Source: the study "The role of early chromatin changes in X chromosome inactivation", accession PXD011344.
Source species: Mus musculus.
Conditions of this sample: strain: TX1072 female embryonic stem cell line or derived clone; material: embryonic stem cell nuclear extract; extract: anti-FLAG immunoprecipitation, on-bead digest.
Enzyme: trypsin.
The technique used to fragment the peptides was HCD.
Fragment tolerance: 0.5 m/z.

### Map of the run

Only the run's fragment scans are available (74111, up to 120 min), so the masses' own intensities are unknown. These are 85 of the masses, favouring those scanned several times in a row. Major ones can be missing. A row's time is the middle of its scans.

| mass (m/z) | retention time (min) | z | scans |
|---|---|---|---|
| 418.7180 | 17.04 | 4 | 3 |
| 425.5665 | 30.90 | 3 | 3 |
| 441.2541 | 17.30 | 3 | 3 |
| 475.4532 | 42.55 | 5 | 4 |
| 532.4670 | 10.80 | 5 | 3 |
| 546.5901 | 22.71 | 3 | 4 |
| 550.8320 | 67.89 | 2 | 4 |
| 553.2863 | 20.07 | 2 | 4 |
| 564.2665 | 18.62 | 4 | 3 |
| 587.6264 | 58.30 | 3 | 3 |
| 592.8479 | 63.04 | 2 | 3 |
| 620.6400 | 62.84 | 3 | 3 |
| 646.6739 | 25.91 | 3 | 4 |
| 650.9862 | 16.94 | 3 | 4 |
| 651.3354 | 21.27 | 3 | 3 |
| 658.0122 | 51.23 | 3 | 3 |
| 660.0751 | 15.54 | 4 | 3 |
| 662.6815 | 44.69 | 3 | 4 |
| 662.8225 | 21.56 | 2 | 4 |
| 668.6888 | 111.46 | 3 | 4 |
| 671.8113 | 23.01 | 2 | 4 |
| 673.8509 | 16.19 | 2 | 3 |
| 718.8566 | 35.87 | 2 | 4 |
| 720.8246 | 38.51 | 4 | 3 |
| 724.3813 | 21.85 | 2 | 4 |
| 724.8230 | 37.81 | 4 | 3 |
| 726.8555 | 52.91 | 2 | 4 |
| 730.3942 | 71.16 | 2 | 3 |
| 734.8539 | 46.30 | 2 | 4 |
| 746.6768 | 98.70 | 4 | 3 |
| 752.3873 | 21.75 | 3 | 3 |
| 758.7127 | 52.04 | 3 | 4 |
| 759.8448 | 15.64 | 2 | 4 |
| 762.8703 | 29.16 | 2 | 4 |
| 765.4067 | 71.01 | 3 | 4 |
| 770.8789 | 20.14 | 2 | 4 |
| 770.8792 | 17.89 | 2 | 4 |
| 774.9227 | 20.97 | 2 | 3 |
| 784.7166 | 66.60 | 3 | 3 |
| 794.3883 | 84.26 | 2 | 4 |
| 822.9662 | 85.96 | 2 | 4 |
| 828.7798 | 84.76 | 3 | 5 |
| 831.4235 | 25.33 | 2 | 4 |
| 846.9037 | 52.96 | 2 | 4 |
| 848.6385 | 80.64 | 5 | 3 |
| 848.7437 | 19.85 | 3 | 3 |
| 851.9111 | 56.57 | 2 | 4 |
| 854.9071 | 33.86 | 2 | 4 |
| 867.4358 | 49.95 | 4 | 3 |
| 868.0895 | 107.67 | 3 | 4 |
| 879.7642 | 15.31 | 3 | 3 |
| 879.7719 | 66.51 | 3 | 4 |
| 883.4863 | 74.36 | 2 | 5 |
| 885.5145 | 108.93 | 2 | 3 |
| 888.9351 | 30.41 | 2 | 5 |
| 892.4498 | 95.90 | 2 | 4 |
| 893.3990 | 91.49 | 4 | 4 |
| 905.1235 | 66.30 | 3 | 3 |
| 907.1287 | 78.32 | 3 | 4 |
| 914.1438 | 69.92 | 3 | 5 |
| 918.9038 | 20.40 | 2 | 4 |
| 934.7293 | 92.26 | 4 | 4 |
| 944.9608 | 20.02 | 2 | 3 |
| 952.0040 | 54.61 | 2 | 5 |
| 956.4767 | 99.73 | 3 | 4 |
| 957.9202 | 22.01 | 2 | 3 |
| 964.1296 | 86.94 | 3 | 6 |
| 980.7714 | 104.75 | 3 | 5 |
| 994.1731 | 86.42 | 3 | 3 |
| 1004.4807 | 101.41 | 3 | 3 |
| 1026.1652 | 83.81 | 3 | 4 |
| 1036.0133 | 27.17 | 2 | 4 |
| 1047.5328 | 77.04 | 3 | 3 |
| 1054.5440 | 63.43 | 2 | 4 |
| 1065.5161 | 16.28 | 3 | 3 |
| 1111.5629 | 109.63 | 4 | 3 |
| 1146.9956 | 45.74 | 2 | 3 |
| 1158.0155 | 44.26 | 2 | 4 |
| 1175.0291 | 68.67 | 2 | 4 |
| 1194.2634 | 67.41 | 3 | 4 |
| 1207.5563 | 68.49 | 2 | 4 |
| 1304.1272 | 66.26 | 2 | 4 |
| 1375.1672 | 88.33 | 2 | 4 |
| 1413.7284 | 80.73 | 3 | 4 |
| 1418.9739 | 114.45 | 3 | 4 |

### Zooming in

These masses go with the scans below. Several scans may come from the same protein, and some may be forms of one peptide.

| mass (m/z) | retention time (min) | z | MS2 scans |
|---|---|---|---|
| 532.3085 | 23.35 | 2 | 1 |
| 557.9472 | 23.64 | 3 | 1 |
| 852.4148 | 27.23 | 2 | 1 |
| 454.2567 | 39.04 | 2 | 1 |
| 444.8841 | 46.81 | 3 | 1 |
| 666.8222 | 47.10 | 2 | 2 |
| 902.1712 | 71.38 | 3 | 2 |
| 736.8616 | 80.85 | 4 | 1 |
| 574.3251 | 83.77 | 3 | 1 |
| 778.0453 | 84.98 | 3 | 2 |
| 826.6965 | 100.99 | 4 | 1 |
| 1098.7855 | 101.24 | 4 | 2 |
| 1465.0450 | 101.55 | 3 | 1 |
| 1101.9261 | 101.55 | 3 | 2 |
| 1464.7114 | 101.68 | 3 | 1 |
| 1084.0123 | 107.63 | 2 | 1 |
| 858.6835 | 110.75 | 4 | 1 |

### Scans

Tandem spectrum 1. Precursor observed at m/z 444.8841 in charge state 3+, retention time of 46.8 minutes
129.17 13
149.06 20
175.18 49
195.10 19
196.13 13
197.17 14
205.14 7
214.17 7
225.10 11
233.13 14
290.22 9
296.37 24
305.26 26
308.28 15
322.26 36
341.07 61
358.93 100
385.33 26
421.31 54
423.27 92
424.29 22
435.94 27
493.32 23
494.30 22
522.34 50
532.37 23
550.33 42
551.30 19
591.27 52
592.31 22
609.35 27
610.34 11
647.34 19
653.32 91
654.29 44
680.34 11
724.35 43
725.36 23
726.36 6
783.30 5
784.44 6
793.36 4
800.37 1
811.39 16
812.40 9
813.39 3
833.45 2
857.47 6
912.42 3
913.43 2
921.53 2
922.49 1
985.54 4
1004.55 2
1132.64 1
Best candidate: HGLDVSACEVFR 99%
Source protein: Coronin-2B (Coro2b, Q8BH44)
Fragment ions: 175.18 [y1 +R] | 322.26 [y2 +F] | 421.31 [y3 +V] | 550.33 [y4 +E] | 653.32 [y5 +C] | 724.35 [y6 +A] | 811.39 [y7 +S] | 195.10 [b2 +HG] | 308.28 [b3 +L] | 423.27 [b4 +D] | 522.34 [b5 +V] | 609.35 [b6 +S] | 680.34 [b7 +A] | 341.07 [b7^2+] | 783.30 [b8 +C] | 912.42 [b9 +E] | 532.37 [y4-18] | 793.36 [y7-18] | 290.22 [b3-18] | 296.37 [b6-18^2+] | 305.26 [b6^2+ or y2-17] | 424.29 [b4 13C] | 551.30 [y4 13C] | 610.34 [b6 13C] | 654.29 [y5 13C] | 725.36 [y6 13C] | 812.40 [y7 13C] | 913.43 [b9 13C]

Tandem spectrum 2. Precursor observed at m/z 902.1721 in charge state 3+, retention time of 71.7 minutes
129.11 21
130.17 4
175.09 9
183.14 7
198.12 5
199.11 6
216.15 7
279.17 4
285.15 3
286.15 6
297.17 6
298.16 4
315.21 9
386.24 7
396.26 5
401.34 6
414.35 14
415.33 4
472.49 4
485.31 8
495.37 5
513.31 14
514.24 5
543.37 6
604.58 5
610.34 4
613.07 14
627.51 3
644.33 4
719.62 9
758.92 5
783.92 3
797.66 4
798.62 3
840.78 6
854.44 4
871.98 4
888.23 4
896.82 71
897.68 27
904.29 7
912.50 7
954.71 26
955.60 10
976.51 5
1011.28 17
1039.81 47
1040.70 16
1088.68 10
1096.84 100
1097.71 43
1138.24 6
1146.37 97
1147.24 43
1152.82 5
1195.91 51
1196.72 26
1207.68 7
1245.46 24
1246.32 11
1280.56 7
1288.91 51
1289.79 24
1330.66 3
Best candidate: KSVVVNGIDLLENVPPRTENELLR 99%
Source protein: Coronin-2B (Coro2b, Q8BH44)
Fragment ions: 175.09 [y1 +R] | 401.34 [y3 +LL] | 644.33 [y5 +NE] | 613.07 [y10^2+] | 719.62 [y12^2+ +NV] | 783.92 [y13^2+ +E] | 840.78 [y14^2+ +L] | 954.71 [y16^2+ +DL] | 1011.28 [y17^2+ +I] | 1039.81 [y18^2+ +G] | 1096.84 [y19^2+ +N] | 1146.37 [y20^2+ +V] | 1195.91 [y21^2+ +V] | 1245.46 [y22^2+ +V] | 1288.91 [y23^2+ +S] | 216.15 [b2 +KS] | 315.21 [b3 +V] | 414.35 [b4 +V] | 627.51 [b6 +VN] | 912.50 [b9 +GID] | 1152.82 [b21^2+] | 1207.68 [y10-17] | 198.12 [b2-18] | 199.11 [b2-17] | 297.17 [b3-18] | 396.26 [b4-18] | 495.37 [b5-18] | 610.34 [b6-17] | 386.24 [a4] | 485.31 [a5] | 513.31 [b5 or b10^2+] | 415.33 [b4 13C]

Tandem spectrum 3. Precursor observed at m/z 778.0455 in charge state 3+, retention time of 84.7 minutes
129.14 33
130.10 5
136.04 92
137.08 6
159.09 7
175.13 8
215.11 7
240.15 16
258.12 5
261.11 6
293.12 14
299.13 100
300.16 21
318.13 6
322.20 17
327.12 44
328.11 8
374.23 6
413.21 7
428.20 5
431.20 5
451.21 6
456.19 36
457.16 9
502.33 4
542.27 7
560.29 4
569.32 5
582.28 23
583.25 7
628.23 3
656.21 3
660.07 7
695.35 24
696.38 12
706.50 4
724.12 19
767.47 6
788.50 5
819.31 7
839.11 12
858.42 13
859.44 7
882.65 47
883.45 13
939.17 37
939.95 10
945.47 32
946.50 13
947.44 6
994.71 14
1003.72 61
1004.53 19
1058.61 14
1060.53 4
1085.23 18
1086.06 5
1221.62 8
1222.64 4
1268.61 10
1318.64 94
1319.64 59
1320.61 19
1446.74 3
Best candidate: YYEISTEKPYLSYLMEFR 99%
Source protein: Coronin-2B (Coro2b, Q8BH44)
Fragment ions: 175.13 [y1 +R] | 322.20 [y2 +F] | 451.21 [y3 +E] | 582.28 [y4 +M] | 695.35 [y5 +L] | 858.42 [y6 +Y] | 945.47 [y7 +S] | 1058.61 [y8 +L] | 1221.62 [y9 +Y] | 1318.64 [y10 +P] | 660.07 [y10^2+] | 1446.74 [y11 +K] | 724.12 [y11^2+] | 788.50 [y12^2+ +E] | 839.11 [y13^2+ +T] | 882.65 [y14^2+ +S] | 939.17 [y15^2+ +I] | 1003.72 [y16^2+ +E] | 1085.23 [y17^2+ +Y] | 327.12 [b2 +YY] | 456.19 [b3 +E] | 569.32 [b4 +I] | 656.21 [b5 +S] | 819.31 [b13^2+] | 994.71 [y16-18^2+] | 299.13 [a2] | 428.20 [a3] | 136.04 [Y immonium] | 457.16 [b3 13C] | 583.25 [y4 13C] | 696.38 [y5 13C] | 859.44 [y6 13C] | 946.50 [y7 13C] | 1222.64 [y9 13C] | 1319.64 [y10 13C]

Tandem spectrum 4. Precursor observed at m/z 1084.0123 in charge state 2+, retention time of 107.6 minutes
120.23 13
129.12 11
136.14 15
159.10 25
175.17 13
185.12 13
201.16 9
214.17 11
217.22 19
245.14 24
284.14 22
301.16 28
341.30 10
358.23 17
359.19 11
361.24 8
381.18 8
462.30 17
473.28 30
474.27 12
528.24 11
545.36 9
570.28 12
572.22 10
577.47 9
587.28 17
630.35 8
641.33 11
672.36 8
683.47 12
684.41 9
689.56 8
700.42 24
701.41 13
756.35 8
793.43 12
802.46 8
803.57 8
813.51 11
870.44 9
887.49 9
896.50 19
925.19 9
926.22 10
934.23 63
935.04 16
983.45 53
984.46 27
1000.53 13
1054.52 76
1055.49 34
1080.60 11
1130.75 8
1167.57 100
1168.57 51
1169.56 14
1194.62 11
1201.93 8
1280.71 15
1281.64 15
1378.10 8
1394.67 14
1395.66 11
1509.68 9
Best candidate: WNPFIDNIIASCSEDTSVR 99%
Source protein: Coronin-2B (Coro2b, Q8BH44)
Fragment ions: 175.17 [y1 +R] | 361.24 [y3 +SV] | 462.30 [y4 +T] | 577.47 [y5 +D] | 793.43 [y7 +SE] | 896.50 [y8 +C] | 983.45 [y9 +S] | 1054.52 [y10 +A] | 1167.57 [y11 +I] | 1280.71 [y12 +I] | 1394.67 [y13 +N] | 1509.68 [y14 +D] | 934.23 [y17^2+ +PFI] | 301.16 [b2 +WN] | 545.36 [b4 +PF] | 887.49 [b7 +IDN] | 1000.53 [b8 +I] | 284.14 [b2-17] | 381.18 [b3-17] | 528.24 [b4-17] | 641.33 [b5-17] | 756.35 [b6-17] | 870.44 [b7-17] | 630.35 [a5] | 120.23 [F immonium] | 984.46 [y9 13C] | 1055.49 [y10 13C] | 1168.57 [y11 13C] | 1281.64 [y12 13C] | 1395.66 [y13 13C]

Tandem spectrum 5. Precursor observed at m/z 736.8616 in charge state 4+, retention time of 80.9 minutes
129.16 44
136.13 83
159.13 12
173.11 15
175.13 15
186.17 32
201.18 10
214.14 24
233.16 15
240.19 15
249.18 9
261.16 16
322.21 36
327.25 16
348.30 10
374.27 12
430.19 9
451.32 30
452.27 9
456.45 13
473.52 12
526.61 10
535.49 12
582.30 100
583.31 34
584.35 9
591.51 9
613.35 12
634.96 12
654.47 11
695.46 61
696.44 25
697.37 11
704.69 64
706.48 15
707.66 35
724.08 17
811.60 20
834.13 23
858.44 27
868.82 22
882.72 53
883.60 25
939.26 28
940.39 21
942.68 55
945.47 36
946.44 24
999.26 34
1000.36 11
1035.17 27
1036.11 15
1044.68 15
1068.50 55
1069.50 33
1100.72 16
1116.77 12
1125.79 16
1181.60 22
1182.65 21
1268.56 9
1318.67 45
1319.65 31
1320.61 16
Relative to scan 3, this peptide measures about 612.30 Da heavier. The peaks in common include that scan's y3, y4, y5, y6, y7, y10, y14^2+ and y15^2+. Moved by the same mass, divided by the ion's charge: scan 3's b3 to 1068.50 (b9 here), b4 to 1181.60 (b10 here), b5 to 1268.56 (b11 here), b13^2+ to 1125.79 (b19^2+ here).
Best candidate: GDGNIRYYEISTEKPYLSYLMEFR 99%
Source protein: Coronin-2B (Coro2b, Q8BH44)
Fragment ions: 175.13 [y1 +R] | 322.21 [y2 +F] | 451.32 [y3 +E] | 582.30 [y4 +M] | 695.46 [y5 +L] | 348.30 [y5^2+] | 858.44 [y6 +Y] | 945.47 [y7 +S] | 473.52 [y7^2+] | 1318.67 [y10 +PYL] | 882.72 [y14^2+] | 939.26 [y15^2+ +I] | 173.11 [b2 +GD] | 613.35 [b6] | 1068.50 [b9 +YYE] | 1181.60 [b10 +I] | 591.51 [b10^2+] | 1268.56 [b11 +S] | 634.96 [b11^2+] | 1125.79 [b19^2+] | 1035.17 [b18-18^2+] | 1116.77 [b19-18^2+] | 724.08 [y11^2+ or y17^3+] | 136.13 [Y immonium] | 452.27 [y3 13C] | 583.31 [y4 13C] | 696.44 [y5 13C] | 946.44 [y7 13C] | 1069.50 [b9 13C] | 1182.65 [b10 13C] | 1319.65 [y10 13C]

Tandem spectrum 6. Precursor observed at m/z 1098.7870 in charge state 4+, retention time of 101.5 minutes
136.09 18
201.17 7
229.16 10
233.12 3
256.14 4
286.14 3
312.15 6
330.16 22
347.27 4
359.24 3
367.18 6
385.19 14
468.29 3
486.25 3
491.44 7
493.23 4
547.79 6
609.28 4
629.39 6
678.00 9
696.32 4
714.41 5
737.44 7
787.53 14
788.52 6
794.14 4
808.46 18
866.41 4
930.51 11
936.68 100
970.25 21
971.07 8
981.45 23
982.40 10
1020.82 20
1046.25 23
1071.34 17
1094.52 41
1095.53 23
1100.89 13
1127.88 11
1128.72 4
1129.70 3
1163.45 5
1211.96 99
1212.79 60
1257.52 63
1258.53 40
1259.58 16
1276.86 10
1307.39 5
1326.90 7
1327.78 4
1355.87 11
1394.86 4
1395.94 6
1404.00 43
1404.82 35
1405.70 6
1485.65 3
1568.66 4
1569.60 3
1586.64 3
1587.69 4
Best candidate: RSDSYQEDIYPMTPGTEPALTPDEWLGGINRDPVLMSLK 90%
Source protein: Coronin-2B (Coro2b, Q8BH44)
Fragment ions: 347.27 [y3 +SLK] | 787.53 [y7] | 1020.82 [y18^2+] | 1071.34 [y19^2+ +T] | 1127.88 [y20^2+ +L] | 1163.45 [y21^2+ +A] | 1211.96 [y22^2+ +P] | 808.46 [y22^3+] | 1326.90 [y24^2+ +TE] | 1404.00 [y26^2+ +PG] | 970.25 [y27^3+ +T] | 1046.25 [y29^3+ +PM] | 359.24 [b3 +RSD] | 609.28 [b5 +SY] | 737.44 [b6 +Q] | 866.41 [b7 +E] | 981.45 [b8 +D] | 491.44 [b8^2+] | 547.79 [b9^2+ +I] | 1257.52 [b10 +Y] | 629.39 [b10^2+] | 678.00 [b11^2+ +P] | 1485.65 [b12 +M] | 1586.64 [b13 +T] | 794.14 [b13^2+] | 330.16 [y3-17] | 1394.86 [y26-18^2+] | 136.09 [Y immonium] | 788.52 [y7 13C] | 982.40 [b8 13C] | 1258.53 [b10 13C]

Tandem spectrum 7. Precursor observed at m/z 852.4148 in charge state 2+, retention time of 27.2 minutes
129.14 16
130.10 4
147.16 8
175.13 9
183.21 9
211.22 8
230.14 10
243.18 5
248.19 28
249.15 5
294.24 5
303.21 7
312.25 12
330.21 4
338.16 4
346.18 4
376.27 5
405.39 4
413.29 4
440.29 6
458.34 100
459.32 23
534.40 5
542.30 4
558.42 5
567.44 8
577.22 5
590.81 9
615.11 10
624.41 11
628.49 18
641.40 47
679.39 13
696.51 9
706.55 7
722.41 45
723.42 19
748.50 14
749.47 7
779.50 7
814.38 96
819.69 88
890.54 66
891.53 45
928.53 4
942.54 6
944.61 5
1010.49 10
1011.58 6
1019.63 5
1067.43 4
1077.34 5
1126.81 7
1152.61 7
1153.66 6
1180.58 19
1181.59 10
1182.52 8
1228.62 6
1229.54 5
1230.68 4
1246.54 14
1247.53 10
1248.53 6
Best candidate: AANREHC[+31.9898]FDGIPITK 90%
Source protein: Coronin-2B (Coro2b, Q8BH44)
Fragment ions: 147.16 [y1 +K] | 248.19 [y2 +T] | 458.34 [y4 +PI] | 628.49 [y6 +GI] | 890.54 [y8 +FD] | 413.29 [b4] | 542.30 [b5 +E] | 679.39 [b6 +H] | 814.38 [b7 +C[+31.9898]] | 1246.54 [b11] | 129.14 [y1-18] | 230.14 [y2-18] | 440.29 [y4-18] | 1228.62 [b11-18] | 459.32 [y4 13C] | 891.53 [y8 13C] | 1247.53 [b11 13C]

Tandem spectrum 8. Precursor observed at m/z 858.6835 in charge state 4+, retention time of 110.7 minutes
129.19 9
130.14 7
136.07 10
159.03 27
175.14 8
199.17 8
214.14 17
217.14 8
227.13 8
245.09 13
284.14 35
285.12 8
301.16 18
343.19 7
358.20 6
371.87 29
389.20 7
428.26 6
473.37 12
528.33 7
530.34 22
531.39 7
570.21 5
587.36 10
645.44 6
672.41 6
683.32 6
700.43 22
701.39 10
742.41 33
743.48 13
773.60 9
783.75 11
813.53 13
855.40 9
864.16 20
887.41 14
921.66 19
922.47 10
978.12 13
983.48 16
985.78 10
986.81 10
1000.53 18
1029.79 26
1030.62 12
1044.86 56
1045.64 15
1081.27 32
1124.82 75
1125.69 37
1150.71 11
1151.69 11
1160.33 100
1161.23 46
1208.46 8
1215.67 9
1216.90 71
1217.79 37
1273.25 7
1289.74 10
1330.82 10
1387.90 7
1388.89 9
Relative to scan 4, the neutral mass is about 1264.69 Da heavier. Recurring here: that scan's b2, b7, b8 and y1.
Best candidate: WNPFIDNIIASCSEDTSVRIWEIPDGGLKR 99%
Source protein: Coronin-2B (Coro2b, Q8BH44)
Fragment ions: 175.14 [y1 +R] | 473.37 [y4 +GLK] | 530.34 [y5 +G] | 645.44 [y6 +D] | 742.41 [y7 +P] | 371.87 [y7^2+] | 428.26 [y8^2+ +I] | 813.53 [y14^2+] | 864.16 [y15^2+ +T] | 921.66 [y16^2+ +D] | 1029.79 [y18^2+ +SE] | 1081.27 [y19^2+ +C] | 1124.82 [y20^2+ +S] | 1160.33 [y21^2+ +A] | 1216.90 [y22^2+ +I] | 1273.25 [y23^2+ +I] | 1387.90 [y25^2+ +DN] | 1044.86 [y28^3+ +PFI] | 301.16 [b2 +WN] | 887.41 [b7] | 1000.53 [b8 +I] | 284.14 [b2-17] | 528.33 [b4-17] | 983.48 [b8-17] | 1215.67 [b21-18^2+] | 159.03 [W immonium] | 531.39 [y5 13C] | 743.48 [y7 13C]

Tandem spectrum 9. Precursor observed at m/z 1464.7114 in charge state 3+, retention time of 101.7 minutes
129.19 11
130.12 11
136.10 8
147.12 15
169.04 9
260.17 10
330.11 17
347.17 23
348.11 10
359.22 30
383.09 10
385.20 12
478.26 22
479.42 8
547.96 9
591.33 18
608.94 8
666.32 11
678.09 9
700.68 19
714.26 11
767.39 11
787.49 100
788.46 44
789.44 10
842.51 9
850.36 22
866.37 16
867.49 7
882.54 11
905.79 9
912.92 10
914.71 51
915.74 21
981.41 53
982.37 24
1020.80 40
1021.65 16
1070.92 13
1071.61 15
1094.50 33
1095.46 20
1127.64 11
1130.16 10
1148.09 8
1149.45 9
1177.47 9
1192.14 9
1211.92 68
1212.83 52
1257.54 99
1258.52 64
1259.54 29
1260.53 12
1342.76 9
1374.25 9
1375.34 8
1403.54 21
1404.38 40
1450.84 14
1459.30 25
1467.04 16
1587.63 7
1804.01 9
The same neutral mass as scan 6, in a different charge state and at about the same time. Shared peaks include scan 6's b11^2+, y3, y7, y18^2+, y19^2+, y20^2+, y22^2+ and y26^2+.
Best candidate: RSDSYQEDIYPMTPGTEPALTPDEWLGGINRDPVLMSLK 99%
Source protein: Coronin-2B (Coro2b, Q8BH44)
Fragment ions: 147.12 [y1 +K] | 260.17 [y2 +L] | 347.17 [y3 +S] | 478.26 [y4 +M] | 591.33 [y5 +L] | 787.49 [y7 +PV] | 1342.76 [y12] | 700.68 [y13^2+ +G] | 914.71 [y16^2+ +EWL] | 1020.80 [y18^2+ +PD] | 1070.92 [y19^2+ +T] | 1127.64 [y20^2+ +L] | 1211.92 [y22^2+ +PA] | 1403.54 [y26^2+] | 359.22 [b3 +RSD] | 866.37 [b7] | 981.41 [b8 +D] | 1094.50 [b9 +I] | 547.96 [b9^2+] | 1257.54 [b10 +Y] | 678.09 [b11^2+ +P] | 842.51 [b14^2+ +MTP] | 1177.47 [b21^2+] | 330.11 [y3-17] | 129.19 [a1 or y1-18] | 136.10 [Y immonium] | 479.42 [y4 13C] | 788.46 [y7 13C] | 867.49 [b7 13C] | 982.37 [b8 13C] | 1095.46 [b9 13C] | 1258.52 [b10 13C]

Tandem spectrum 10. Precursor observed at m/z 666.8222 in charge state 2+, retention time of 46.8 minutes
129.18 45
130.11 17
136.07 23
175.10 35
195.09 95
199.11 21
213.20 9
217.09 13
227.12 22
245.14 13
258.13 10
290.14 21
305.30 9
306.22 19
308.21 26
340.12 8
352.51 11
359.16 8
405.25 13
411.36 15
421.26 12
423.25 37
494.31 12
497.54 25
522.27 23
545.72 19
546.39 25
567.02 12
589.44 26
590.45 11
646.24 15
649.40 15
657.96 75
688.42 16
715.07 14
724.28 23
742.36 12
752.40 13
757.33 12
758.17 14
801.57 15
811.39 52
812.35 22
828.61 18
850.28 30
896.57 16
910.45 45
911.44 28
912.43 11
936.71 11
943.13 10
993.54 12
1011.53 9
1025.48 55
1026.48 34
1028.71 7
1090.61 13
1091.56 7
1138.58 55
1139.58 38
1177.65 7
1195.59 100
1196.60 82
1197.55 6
Same neutral mass as scan 1, at another charge and at about the same time. The peaks in common include that scan's b2, b3, b4, b5, y1, y3, y6 and y7.
Best candidate: HGLDVSACEVFR 99%
Source protein: Coronin-2B (Coro2b, Q8BH44)
Fragment ions: 175.10 [y1 +R] | 421.26 [y3 +VF] | 724.28 [y6 +ACE] | 811.39 [y7 +S] | 910.45 [y8 +V] | 1025.48 [y9 +D] | 1138.58 [y10 +L] | 1195.59 [y11 +G] | 195.09 [b2 +HG] | 308.21 [b3 +L] | 423.25 [b4 +D] | 522.27 [b5 +V] | 1011.53 [b10] | 1177.65 [y11-18] | 290.14 [b3-18] | 405.25 [b4-18] | 993.54 [b10-18] | 494.31 [a5] | 305.30 [b6^2+ or y2-17] | 657.96 [p-18^2+] | 812.35 [y7 13C] | 911.44 [y8 13C] | 1026.48 [y9 13C] | 1139.58 [y10 13C] | 1196.60 [y11 13C]

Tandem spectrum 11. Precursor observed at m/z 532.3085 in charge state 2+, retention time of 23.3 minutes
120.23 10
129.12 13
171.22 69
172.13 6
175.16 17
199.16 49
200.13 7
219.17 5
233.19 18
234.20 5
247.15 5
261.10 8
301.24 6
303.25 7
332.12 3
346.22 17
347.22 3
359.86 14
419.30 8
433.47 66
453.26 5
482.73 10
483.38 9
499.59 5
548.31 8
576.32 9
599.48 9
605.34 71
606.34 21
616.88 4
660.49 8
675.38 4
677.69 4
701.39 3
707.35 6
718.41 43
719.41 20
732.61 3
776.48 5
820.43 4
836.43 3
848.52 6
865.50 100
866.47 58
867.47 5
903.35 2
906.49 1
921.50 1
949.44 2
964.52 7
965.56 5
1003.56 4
Best candidate: VVFLGNMKR 99%
Source protein: Coronin-2B (Coro2b, Q8BH44)
Fragment ions: 175.16 [y1 +R] | 303.25 [y2 +K] | 548.31 [y4 +NM] | 605.34 [y5 +G] | 718.41 [y6 +L] | 359.86 [y6^2+] | 865.50 [y7 +F] | 433.47 [y7^2+] | 964.52 [y8 +V] | 482.73 [y8^2+] | 199.16 [b2 +VV] | 346.22 [b3 +F] | 701.39 [y6-17] | 848.52 [y7-17] | 171.22 [a2] | 120.23 [F immonium] | 606.34 [y5 13C] | 719.41 [y6 13C] | 866.47 [y7 13C] | 965.56 [y8 13C]

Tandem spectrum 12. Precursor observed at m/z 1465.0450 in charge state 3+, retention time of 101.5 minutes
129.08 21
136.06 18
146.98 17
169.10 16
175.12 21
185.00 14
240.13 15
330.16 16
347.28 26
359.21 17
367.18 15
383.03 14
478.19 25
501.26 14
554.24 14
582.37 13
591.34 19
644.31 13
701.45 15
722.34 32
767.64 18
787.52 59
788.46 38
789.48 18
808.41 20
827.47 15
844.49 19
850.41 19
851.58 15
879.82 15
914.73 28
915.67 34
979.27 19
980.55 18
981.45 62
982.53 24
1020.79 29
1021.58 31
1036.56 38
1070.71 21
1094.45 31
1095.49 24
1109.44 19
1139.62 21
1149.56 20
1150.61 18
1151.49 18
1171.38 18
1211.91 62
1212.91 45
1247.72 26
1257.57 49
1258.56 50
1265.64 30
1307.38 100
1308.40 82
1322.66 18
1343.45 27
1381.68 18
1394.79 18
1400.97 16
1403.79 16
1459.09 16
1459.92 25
Best candidate: RSDSYQEDIYPMTPGTEPALTPDEWLGGINRDPVLMSLK at M+1 85%; alternatively anything else 15%
Source protein: Coronin-2B (Coro2b, Q8BH44)
Fragment ions: 347.28 [y3 +SLK] | 478.19 [y4 +M] | 787.52 [y7 +PVL] | 914.73 [y16^2+] | 1020.79 [y18^2+ +PD] | 1211.91 [y22^2+] | 808.41 [y22^3+] | 1403.79 [y26^2+] | 359.21 [b3 +RSD] | 981.45 [b8] | 1094.45 [b9 +I] | 1257.57 [b10 +Y] | 1394.79 [y26-18^2+] | 129.08 [a1 or y1-18] | 591.34 [y5 or b5-18] | 1459.09 [p-18^3+] | 136.06 [Y immonium] | 788.46 [y7 13C] | 982.53 [b8 13C] | 1095.49 [b9 13C]

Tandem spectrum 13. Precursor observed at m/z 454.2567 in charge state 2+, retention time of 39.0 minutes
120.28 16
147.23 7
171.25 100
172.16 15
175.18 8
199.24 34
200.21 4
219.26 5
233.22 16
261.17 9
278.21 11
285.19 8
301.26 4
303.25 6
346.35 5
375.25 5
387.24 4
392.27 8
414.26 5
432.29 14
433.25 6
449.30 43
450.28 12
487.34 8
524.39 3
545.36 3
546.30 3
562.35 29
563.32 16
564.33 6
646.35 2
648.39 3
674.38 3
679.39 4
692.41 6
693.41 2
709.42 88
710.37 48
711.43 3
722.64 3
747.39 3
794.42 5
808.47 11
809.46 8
Against scan 11, the neutral mass is about 156.10 Da lighter. The peaks in common include scan 11's b2 and b3. Moved by the same mass: scan 11's y2 to 147.23 (y1 here), y4 to 392.27 (y3 here), y5 to 449.30 (y4 here), y6 to 562.35 (y5 here), y7 to 709.42 (y6 here).
Best candidate: VVFLGNMK 99%
Source protein: Coronin-2B (Coro2b, Q8BH44)
Fragment ions: 147.23 [y1 +K] | 278.21 [y2 +M] | 392.27 [y3 +N] | 449.30 [y4 +G] | 562.35 [y5 +L] | 709.42 [y6 +F] | 808.47 [y7 +V] | 199.24 [b2 +VV] | 346.35 [b3 +F] | 261.17 [y2-17] | 375.25 [y3-17] | 432.29 [y4-17] | 545.36 [y5-17] | 692.41 [y6-17] | 171.25 [a2] | 120.28 [F immonium] | 450.28 [y4 13C] | 693.41 [y6-17 13C] | 710.37 [y6 13C]

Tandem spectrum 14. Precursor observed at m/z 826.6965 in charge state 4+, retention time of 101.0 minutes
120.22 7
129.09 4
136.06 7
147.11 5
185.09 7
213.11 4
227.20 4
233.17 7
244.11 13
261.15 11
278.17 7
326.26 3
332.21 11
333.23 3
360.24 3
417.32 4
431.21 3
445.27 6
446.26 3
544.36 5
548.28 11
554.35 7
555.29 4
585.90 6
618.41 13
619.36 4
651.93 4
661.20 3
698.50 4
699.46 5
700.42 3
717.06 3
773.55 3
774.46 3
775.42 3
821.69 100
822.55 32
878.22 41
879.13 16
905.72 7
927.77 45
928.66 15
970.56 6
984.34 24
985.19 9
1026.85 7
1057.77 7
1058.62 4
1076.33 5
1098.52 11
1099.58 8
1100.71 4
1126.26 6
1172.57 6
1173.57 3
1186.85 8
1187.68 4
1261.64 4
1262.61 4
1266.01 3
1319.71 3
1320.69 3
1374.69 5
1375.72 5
Best candidate: FLAIVTESAGGGSFLVIPLEQTGRIEPNYPK 99%
Source protein: Coronin-2B (Coro2b, Q8BH44)
Fragment ions: 147.11 [y1 +K] | 244.11 [y2 +P] | 618.41 [y5 +PNY] | 651.93 [y11^2+] | 821.69 [y14^2+ +PLE] | 878.22 [y15^2+ +I] | 927.77 [y16^2+ +V] | 984.34 [y17^2+ +L] | 1057.77 [y18^2+ +F] | 1186.85 [y22^2+] | 261.15 [b2 +FL] | 332.21 [b3 +A] | 445.27 [b4 +I] | 544.36 [b5 +V] | 129.09 [y1-18] | 227.20 [y2-17] | 1172.57 [b13-18] | 1319.71 [b14-18] | 233.17 [a2] | 136.06 [Y immonium] | 619.36 [y5 13C] | 1173.57 [b13-18 13C]

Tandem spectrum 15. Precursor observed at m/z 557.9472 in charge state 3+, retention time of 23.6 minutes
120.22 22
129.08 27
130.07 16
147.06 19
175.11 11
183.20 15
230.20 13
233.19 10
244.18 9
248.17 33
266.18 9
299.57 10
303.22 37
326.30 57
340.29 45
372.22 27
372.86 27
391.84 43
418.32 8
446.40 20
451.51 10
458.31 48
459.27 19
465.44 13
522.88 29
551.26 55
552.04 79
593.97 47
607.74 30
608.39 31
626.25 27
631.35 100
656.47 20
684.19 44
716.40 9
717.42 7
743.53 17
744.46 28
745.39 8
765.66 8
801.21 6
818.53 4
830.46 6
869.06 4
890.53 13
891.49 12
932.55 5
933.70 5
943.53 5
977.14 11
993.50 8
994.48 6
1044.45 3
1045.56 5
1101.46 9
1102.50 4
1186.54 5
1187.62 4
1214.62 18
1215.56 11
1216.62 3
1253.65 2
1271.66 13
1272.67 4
Relative to scan 7, the neutral mass is about 32.00 Da lighter. Shared peaks include scan 7's y1, y2, y4 and y8. Moved by the same mass: scan 7's b11 to 1214.62.
Best candidate: AANREHCFDGIPITK 99%
Source protein: Coronin-2B (Coro2b, Q8BH44)
Fragment ions: 147.06 [y1 +K] | 248.17 [y2 +T] | 458.31 [y4 +PI] | 743.53 [y7 +DGI] | 372.22 [y7^2+] | 890.53 [y8 +F] | 993.50 [y9 +C] | 765.66 [y13^2+] | 801.21 [y14^2+ +A] | 340.29 [b6^2+] | 391.84 [b7^2+ +C] | 465.44 [b8^2+ +F] | 1044.45 [b9 +D] | 522.88 [b9^2+] | 1101.46 [b10 +G] | 551.26 [b10^2+] | 1214.62 [b11 +I] | 607.74 [b11^2+] | 656.47 [b12^2+ +P] | 129.08 [y1-18 or b3^2+] | 552.04 [p-18^3+] | 120.22 [F immonium] | 459.27 [y4 13C] | 994.48 [y9 13C] | 1102.50 [b10 13C] | 1215.56 [b11 13C]

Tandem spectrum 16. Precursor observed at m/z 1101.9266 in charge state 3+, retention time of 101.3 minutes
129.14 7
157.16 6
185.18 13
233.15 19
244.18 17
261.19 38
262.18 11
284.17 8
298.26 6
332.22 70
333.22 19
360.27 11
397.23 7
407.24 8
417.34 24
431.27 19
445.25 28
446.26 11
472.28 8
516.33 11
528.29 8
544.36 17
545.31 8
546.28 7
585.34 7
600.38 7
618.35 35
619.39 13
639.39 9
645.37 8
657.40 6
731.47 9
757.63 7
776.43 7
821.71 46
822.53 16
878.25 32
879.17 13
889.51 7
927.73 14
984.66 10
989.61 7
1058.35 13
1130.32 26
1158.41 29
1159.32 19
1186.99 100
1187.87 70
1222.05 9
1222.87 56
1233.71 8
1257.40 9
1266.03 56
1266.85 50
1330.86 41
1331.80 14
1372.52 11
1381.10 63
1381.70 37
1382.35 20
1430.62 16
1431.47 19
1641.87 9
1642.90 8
The same neutral mass as scan 14, at another charge and at about the same time. Shared peaks include scan 14's b4, b5, y2, y5, y14^2+, y15^2+, y16^2+ and y22^2+.
Best candidate: FLAIVTESAGGGSFLVIPLEQTGRIEPNYPK 99%
Source protein: Coronin-2B (Coro2b, Q8BH44)
Fragment ions: 244.18 [y2 +PK] | 407.24 [y3 +Y] | 618.35 [y5 +PN] | 1641.87 [y14] | 821.71 [y14^2+] | 878.25 [y15^2+ +I] | 927.73 [y16^2+ +V] | 1158.41 [y21^2+] | 1186.99 [y22^2+ +G] | 1222.05 [y23^2+ +A] | 1266.03 [y24^2+ +S] | 1381.10 [y26^2+ +TE] | 1430.62 [y27^2+ +V] | 261.19 [b2 +FL] | 332.22 [b3 +A] | 445.25 [b4 +I] | 544.36 [b5 +V] | 645.37 [b6 +T] | 989.61 [b10] | 1222.87 [b24^2+] | 129.14 [y1-18] | 600.38 [y5-18] | 528.29 [y9-18^2+] | 233.15 [a2] | 417.34 [a4] | 516.33 [a5] | 446.26 [b4 13C] | 545.31 [b5 13C] | 619.39 [y5 13C] | 1642.90 [y14 13C]

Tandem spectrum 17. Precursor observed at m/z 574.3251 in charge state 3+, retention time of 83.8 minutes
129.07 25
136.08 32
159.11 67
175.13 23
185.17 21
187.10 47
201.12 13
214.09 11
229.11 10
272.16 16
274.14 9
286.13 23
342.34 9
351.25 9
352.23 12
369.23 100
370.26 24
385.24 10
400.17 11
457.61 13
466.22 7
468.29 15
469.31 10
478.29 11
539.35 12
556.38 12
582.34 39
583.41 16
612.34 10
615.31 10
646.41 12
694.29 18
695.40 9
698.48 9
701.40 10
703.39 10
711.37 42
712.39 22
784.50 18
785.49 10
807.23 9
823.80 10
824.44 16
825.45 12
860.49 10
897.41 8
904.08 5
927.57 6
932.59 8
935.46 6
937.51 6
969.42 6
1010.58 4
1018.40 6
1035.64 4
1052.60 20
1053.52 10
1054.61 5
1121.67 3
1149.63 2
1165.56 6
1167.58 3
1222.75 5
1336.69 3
Best candidate: SVVVNGIDLLENVPPR 99%
Source protein: Coronin-2B (Coro2b, Q8BH44)
Fragment ions: 175.13 [y1 +R] | 272.16 [y2 +P] | 369.23 [y3 +P] | 185.17 [y3^2+] | 468.29 [y4 +V] | 582.34 [y5 +N] | 711.37 [y6 +E] | 824.44 [y7 +L] | 937.51 [y8 +L] | 1052.60 [y9 +D] | 1165.56 [y10 +I] | 1222.75 [y11 +G] | 612.34 [y11^2+] | 1336.69 [y12 +N] | 187.10 [b2 +SV] | 286.13 [b3 +V] | 385.24 [b4 +V] | 556.38 [b6 +NG] | 784.50 [b8 +ID] | 897.41 [b9 +L] | 1010.58 [b10 +L] | 351.25 [y3-18] | 352.23 [y3-17] | 694.29 [y6-17] | 1035.64 [y9-17] | 539.35 [b6-17] | 1121.67 [b11-18] | 159.11 [a2] | 370.26 [y3 13C] | 695.40 [y6-17 13C] | 712.39 [y6 13C] | 785.49 [b8 13C] | 1053.52 [y9 13C]

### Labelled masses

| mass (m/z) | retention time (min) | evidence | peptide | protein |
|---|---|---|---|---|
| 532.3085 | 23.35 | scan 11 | VVFLGNMKR | Coro2b |
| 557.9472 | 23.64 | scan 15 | AANREHCFDGIPITK | Coro2b |
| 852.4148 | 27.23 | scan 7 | AANREHC[+31.9898]FDGIPITK | Coro2b |
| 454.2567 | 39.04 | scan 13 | VVFLGNMK | Coro2b |
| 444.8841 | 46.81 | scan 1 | HGLDVSACEVFR | Coro2b |
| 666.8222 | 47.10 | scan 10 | HGLDVSACEVFR | Coro2b |
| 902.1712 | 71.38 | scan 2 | KSVVVNGIDLLENVPPRTENELLR | Coro2b |
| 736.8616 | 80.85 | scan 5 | GDGNIRYYEISTEKPYLSYLMEFR | Coro2b |
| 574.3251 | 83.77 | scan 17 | SVVVNGIDLLENVPPR | Coro2b |
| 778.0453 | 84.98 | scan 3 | YYEISTEKPYLSYLMEFR | Coro2b |
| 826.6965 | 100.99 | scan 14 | FLAIVTESAGGGSFLVIPLEQTGRIEPNYPK | Coro2b |
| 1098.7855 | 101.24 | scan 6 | RSDSYQEDIYPMTPGTEPALTPDEWLGGINRDPVLMSLK | Coro2b |
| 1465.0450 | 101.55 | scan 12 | RSDSYQEDIYPMTPGTEPALTPDEWLGGINRDPVLMSLK at M+1 | Coro2b |
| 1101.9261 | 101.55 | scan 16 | FLAIVTESAGGGSFLVIPLEQTGRIEPNYPK | Coro2b |
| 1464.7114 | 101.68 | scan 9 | RSDSYQEDIYPMTPGTEPALTPDEWLGGINRDPVLMSLK | Coro2b |
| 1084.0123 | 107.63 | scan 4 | WNPFIDNIIASCSEDTSVR | Coro2b |
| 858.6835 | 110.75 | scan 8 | WNPFIDNIIASCSEDTSVRIWEIPDGGLKR | Coro2b |

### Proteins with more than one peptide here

- Scans 1, 2, 3, 4, 5, 6, 7, 8, 9, 10, 11, 12, 13, 14, 15, 16 and 17: 12 peptides of Coronin-2B (Coro2b, Q8BH44). These scans cover residues 24-38, 52-82, 95-124, 228-236, 291-314, 328-339, 360-398 and 417-440 of its 480 residues.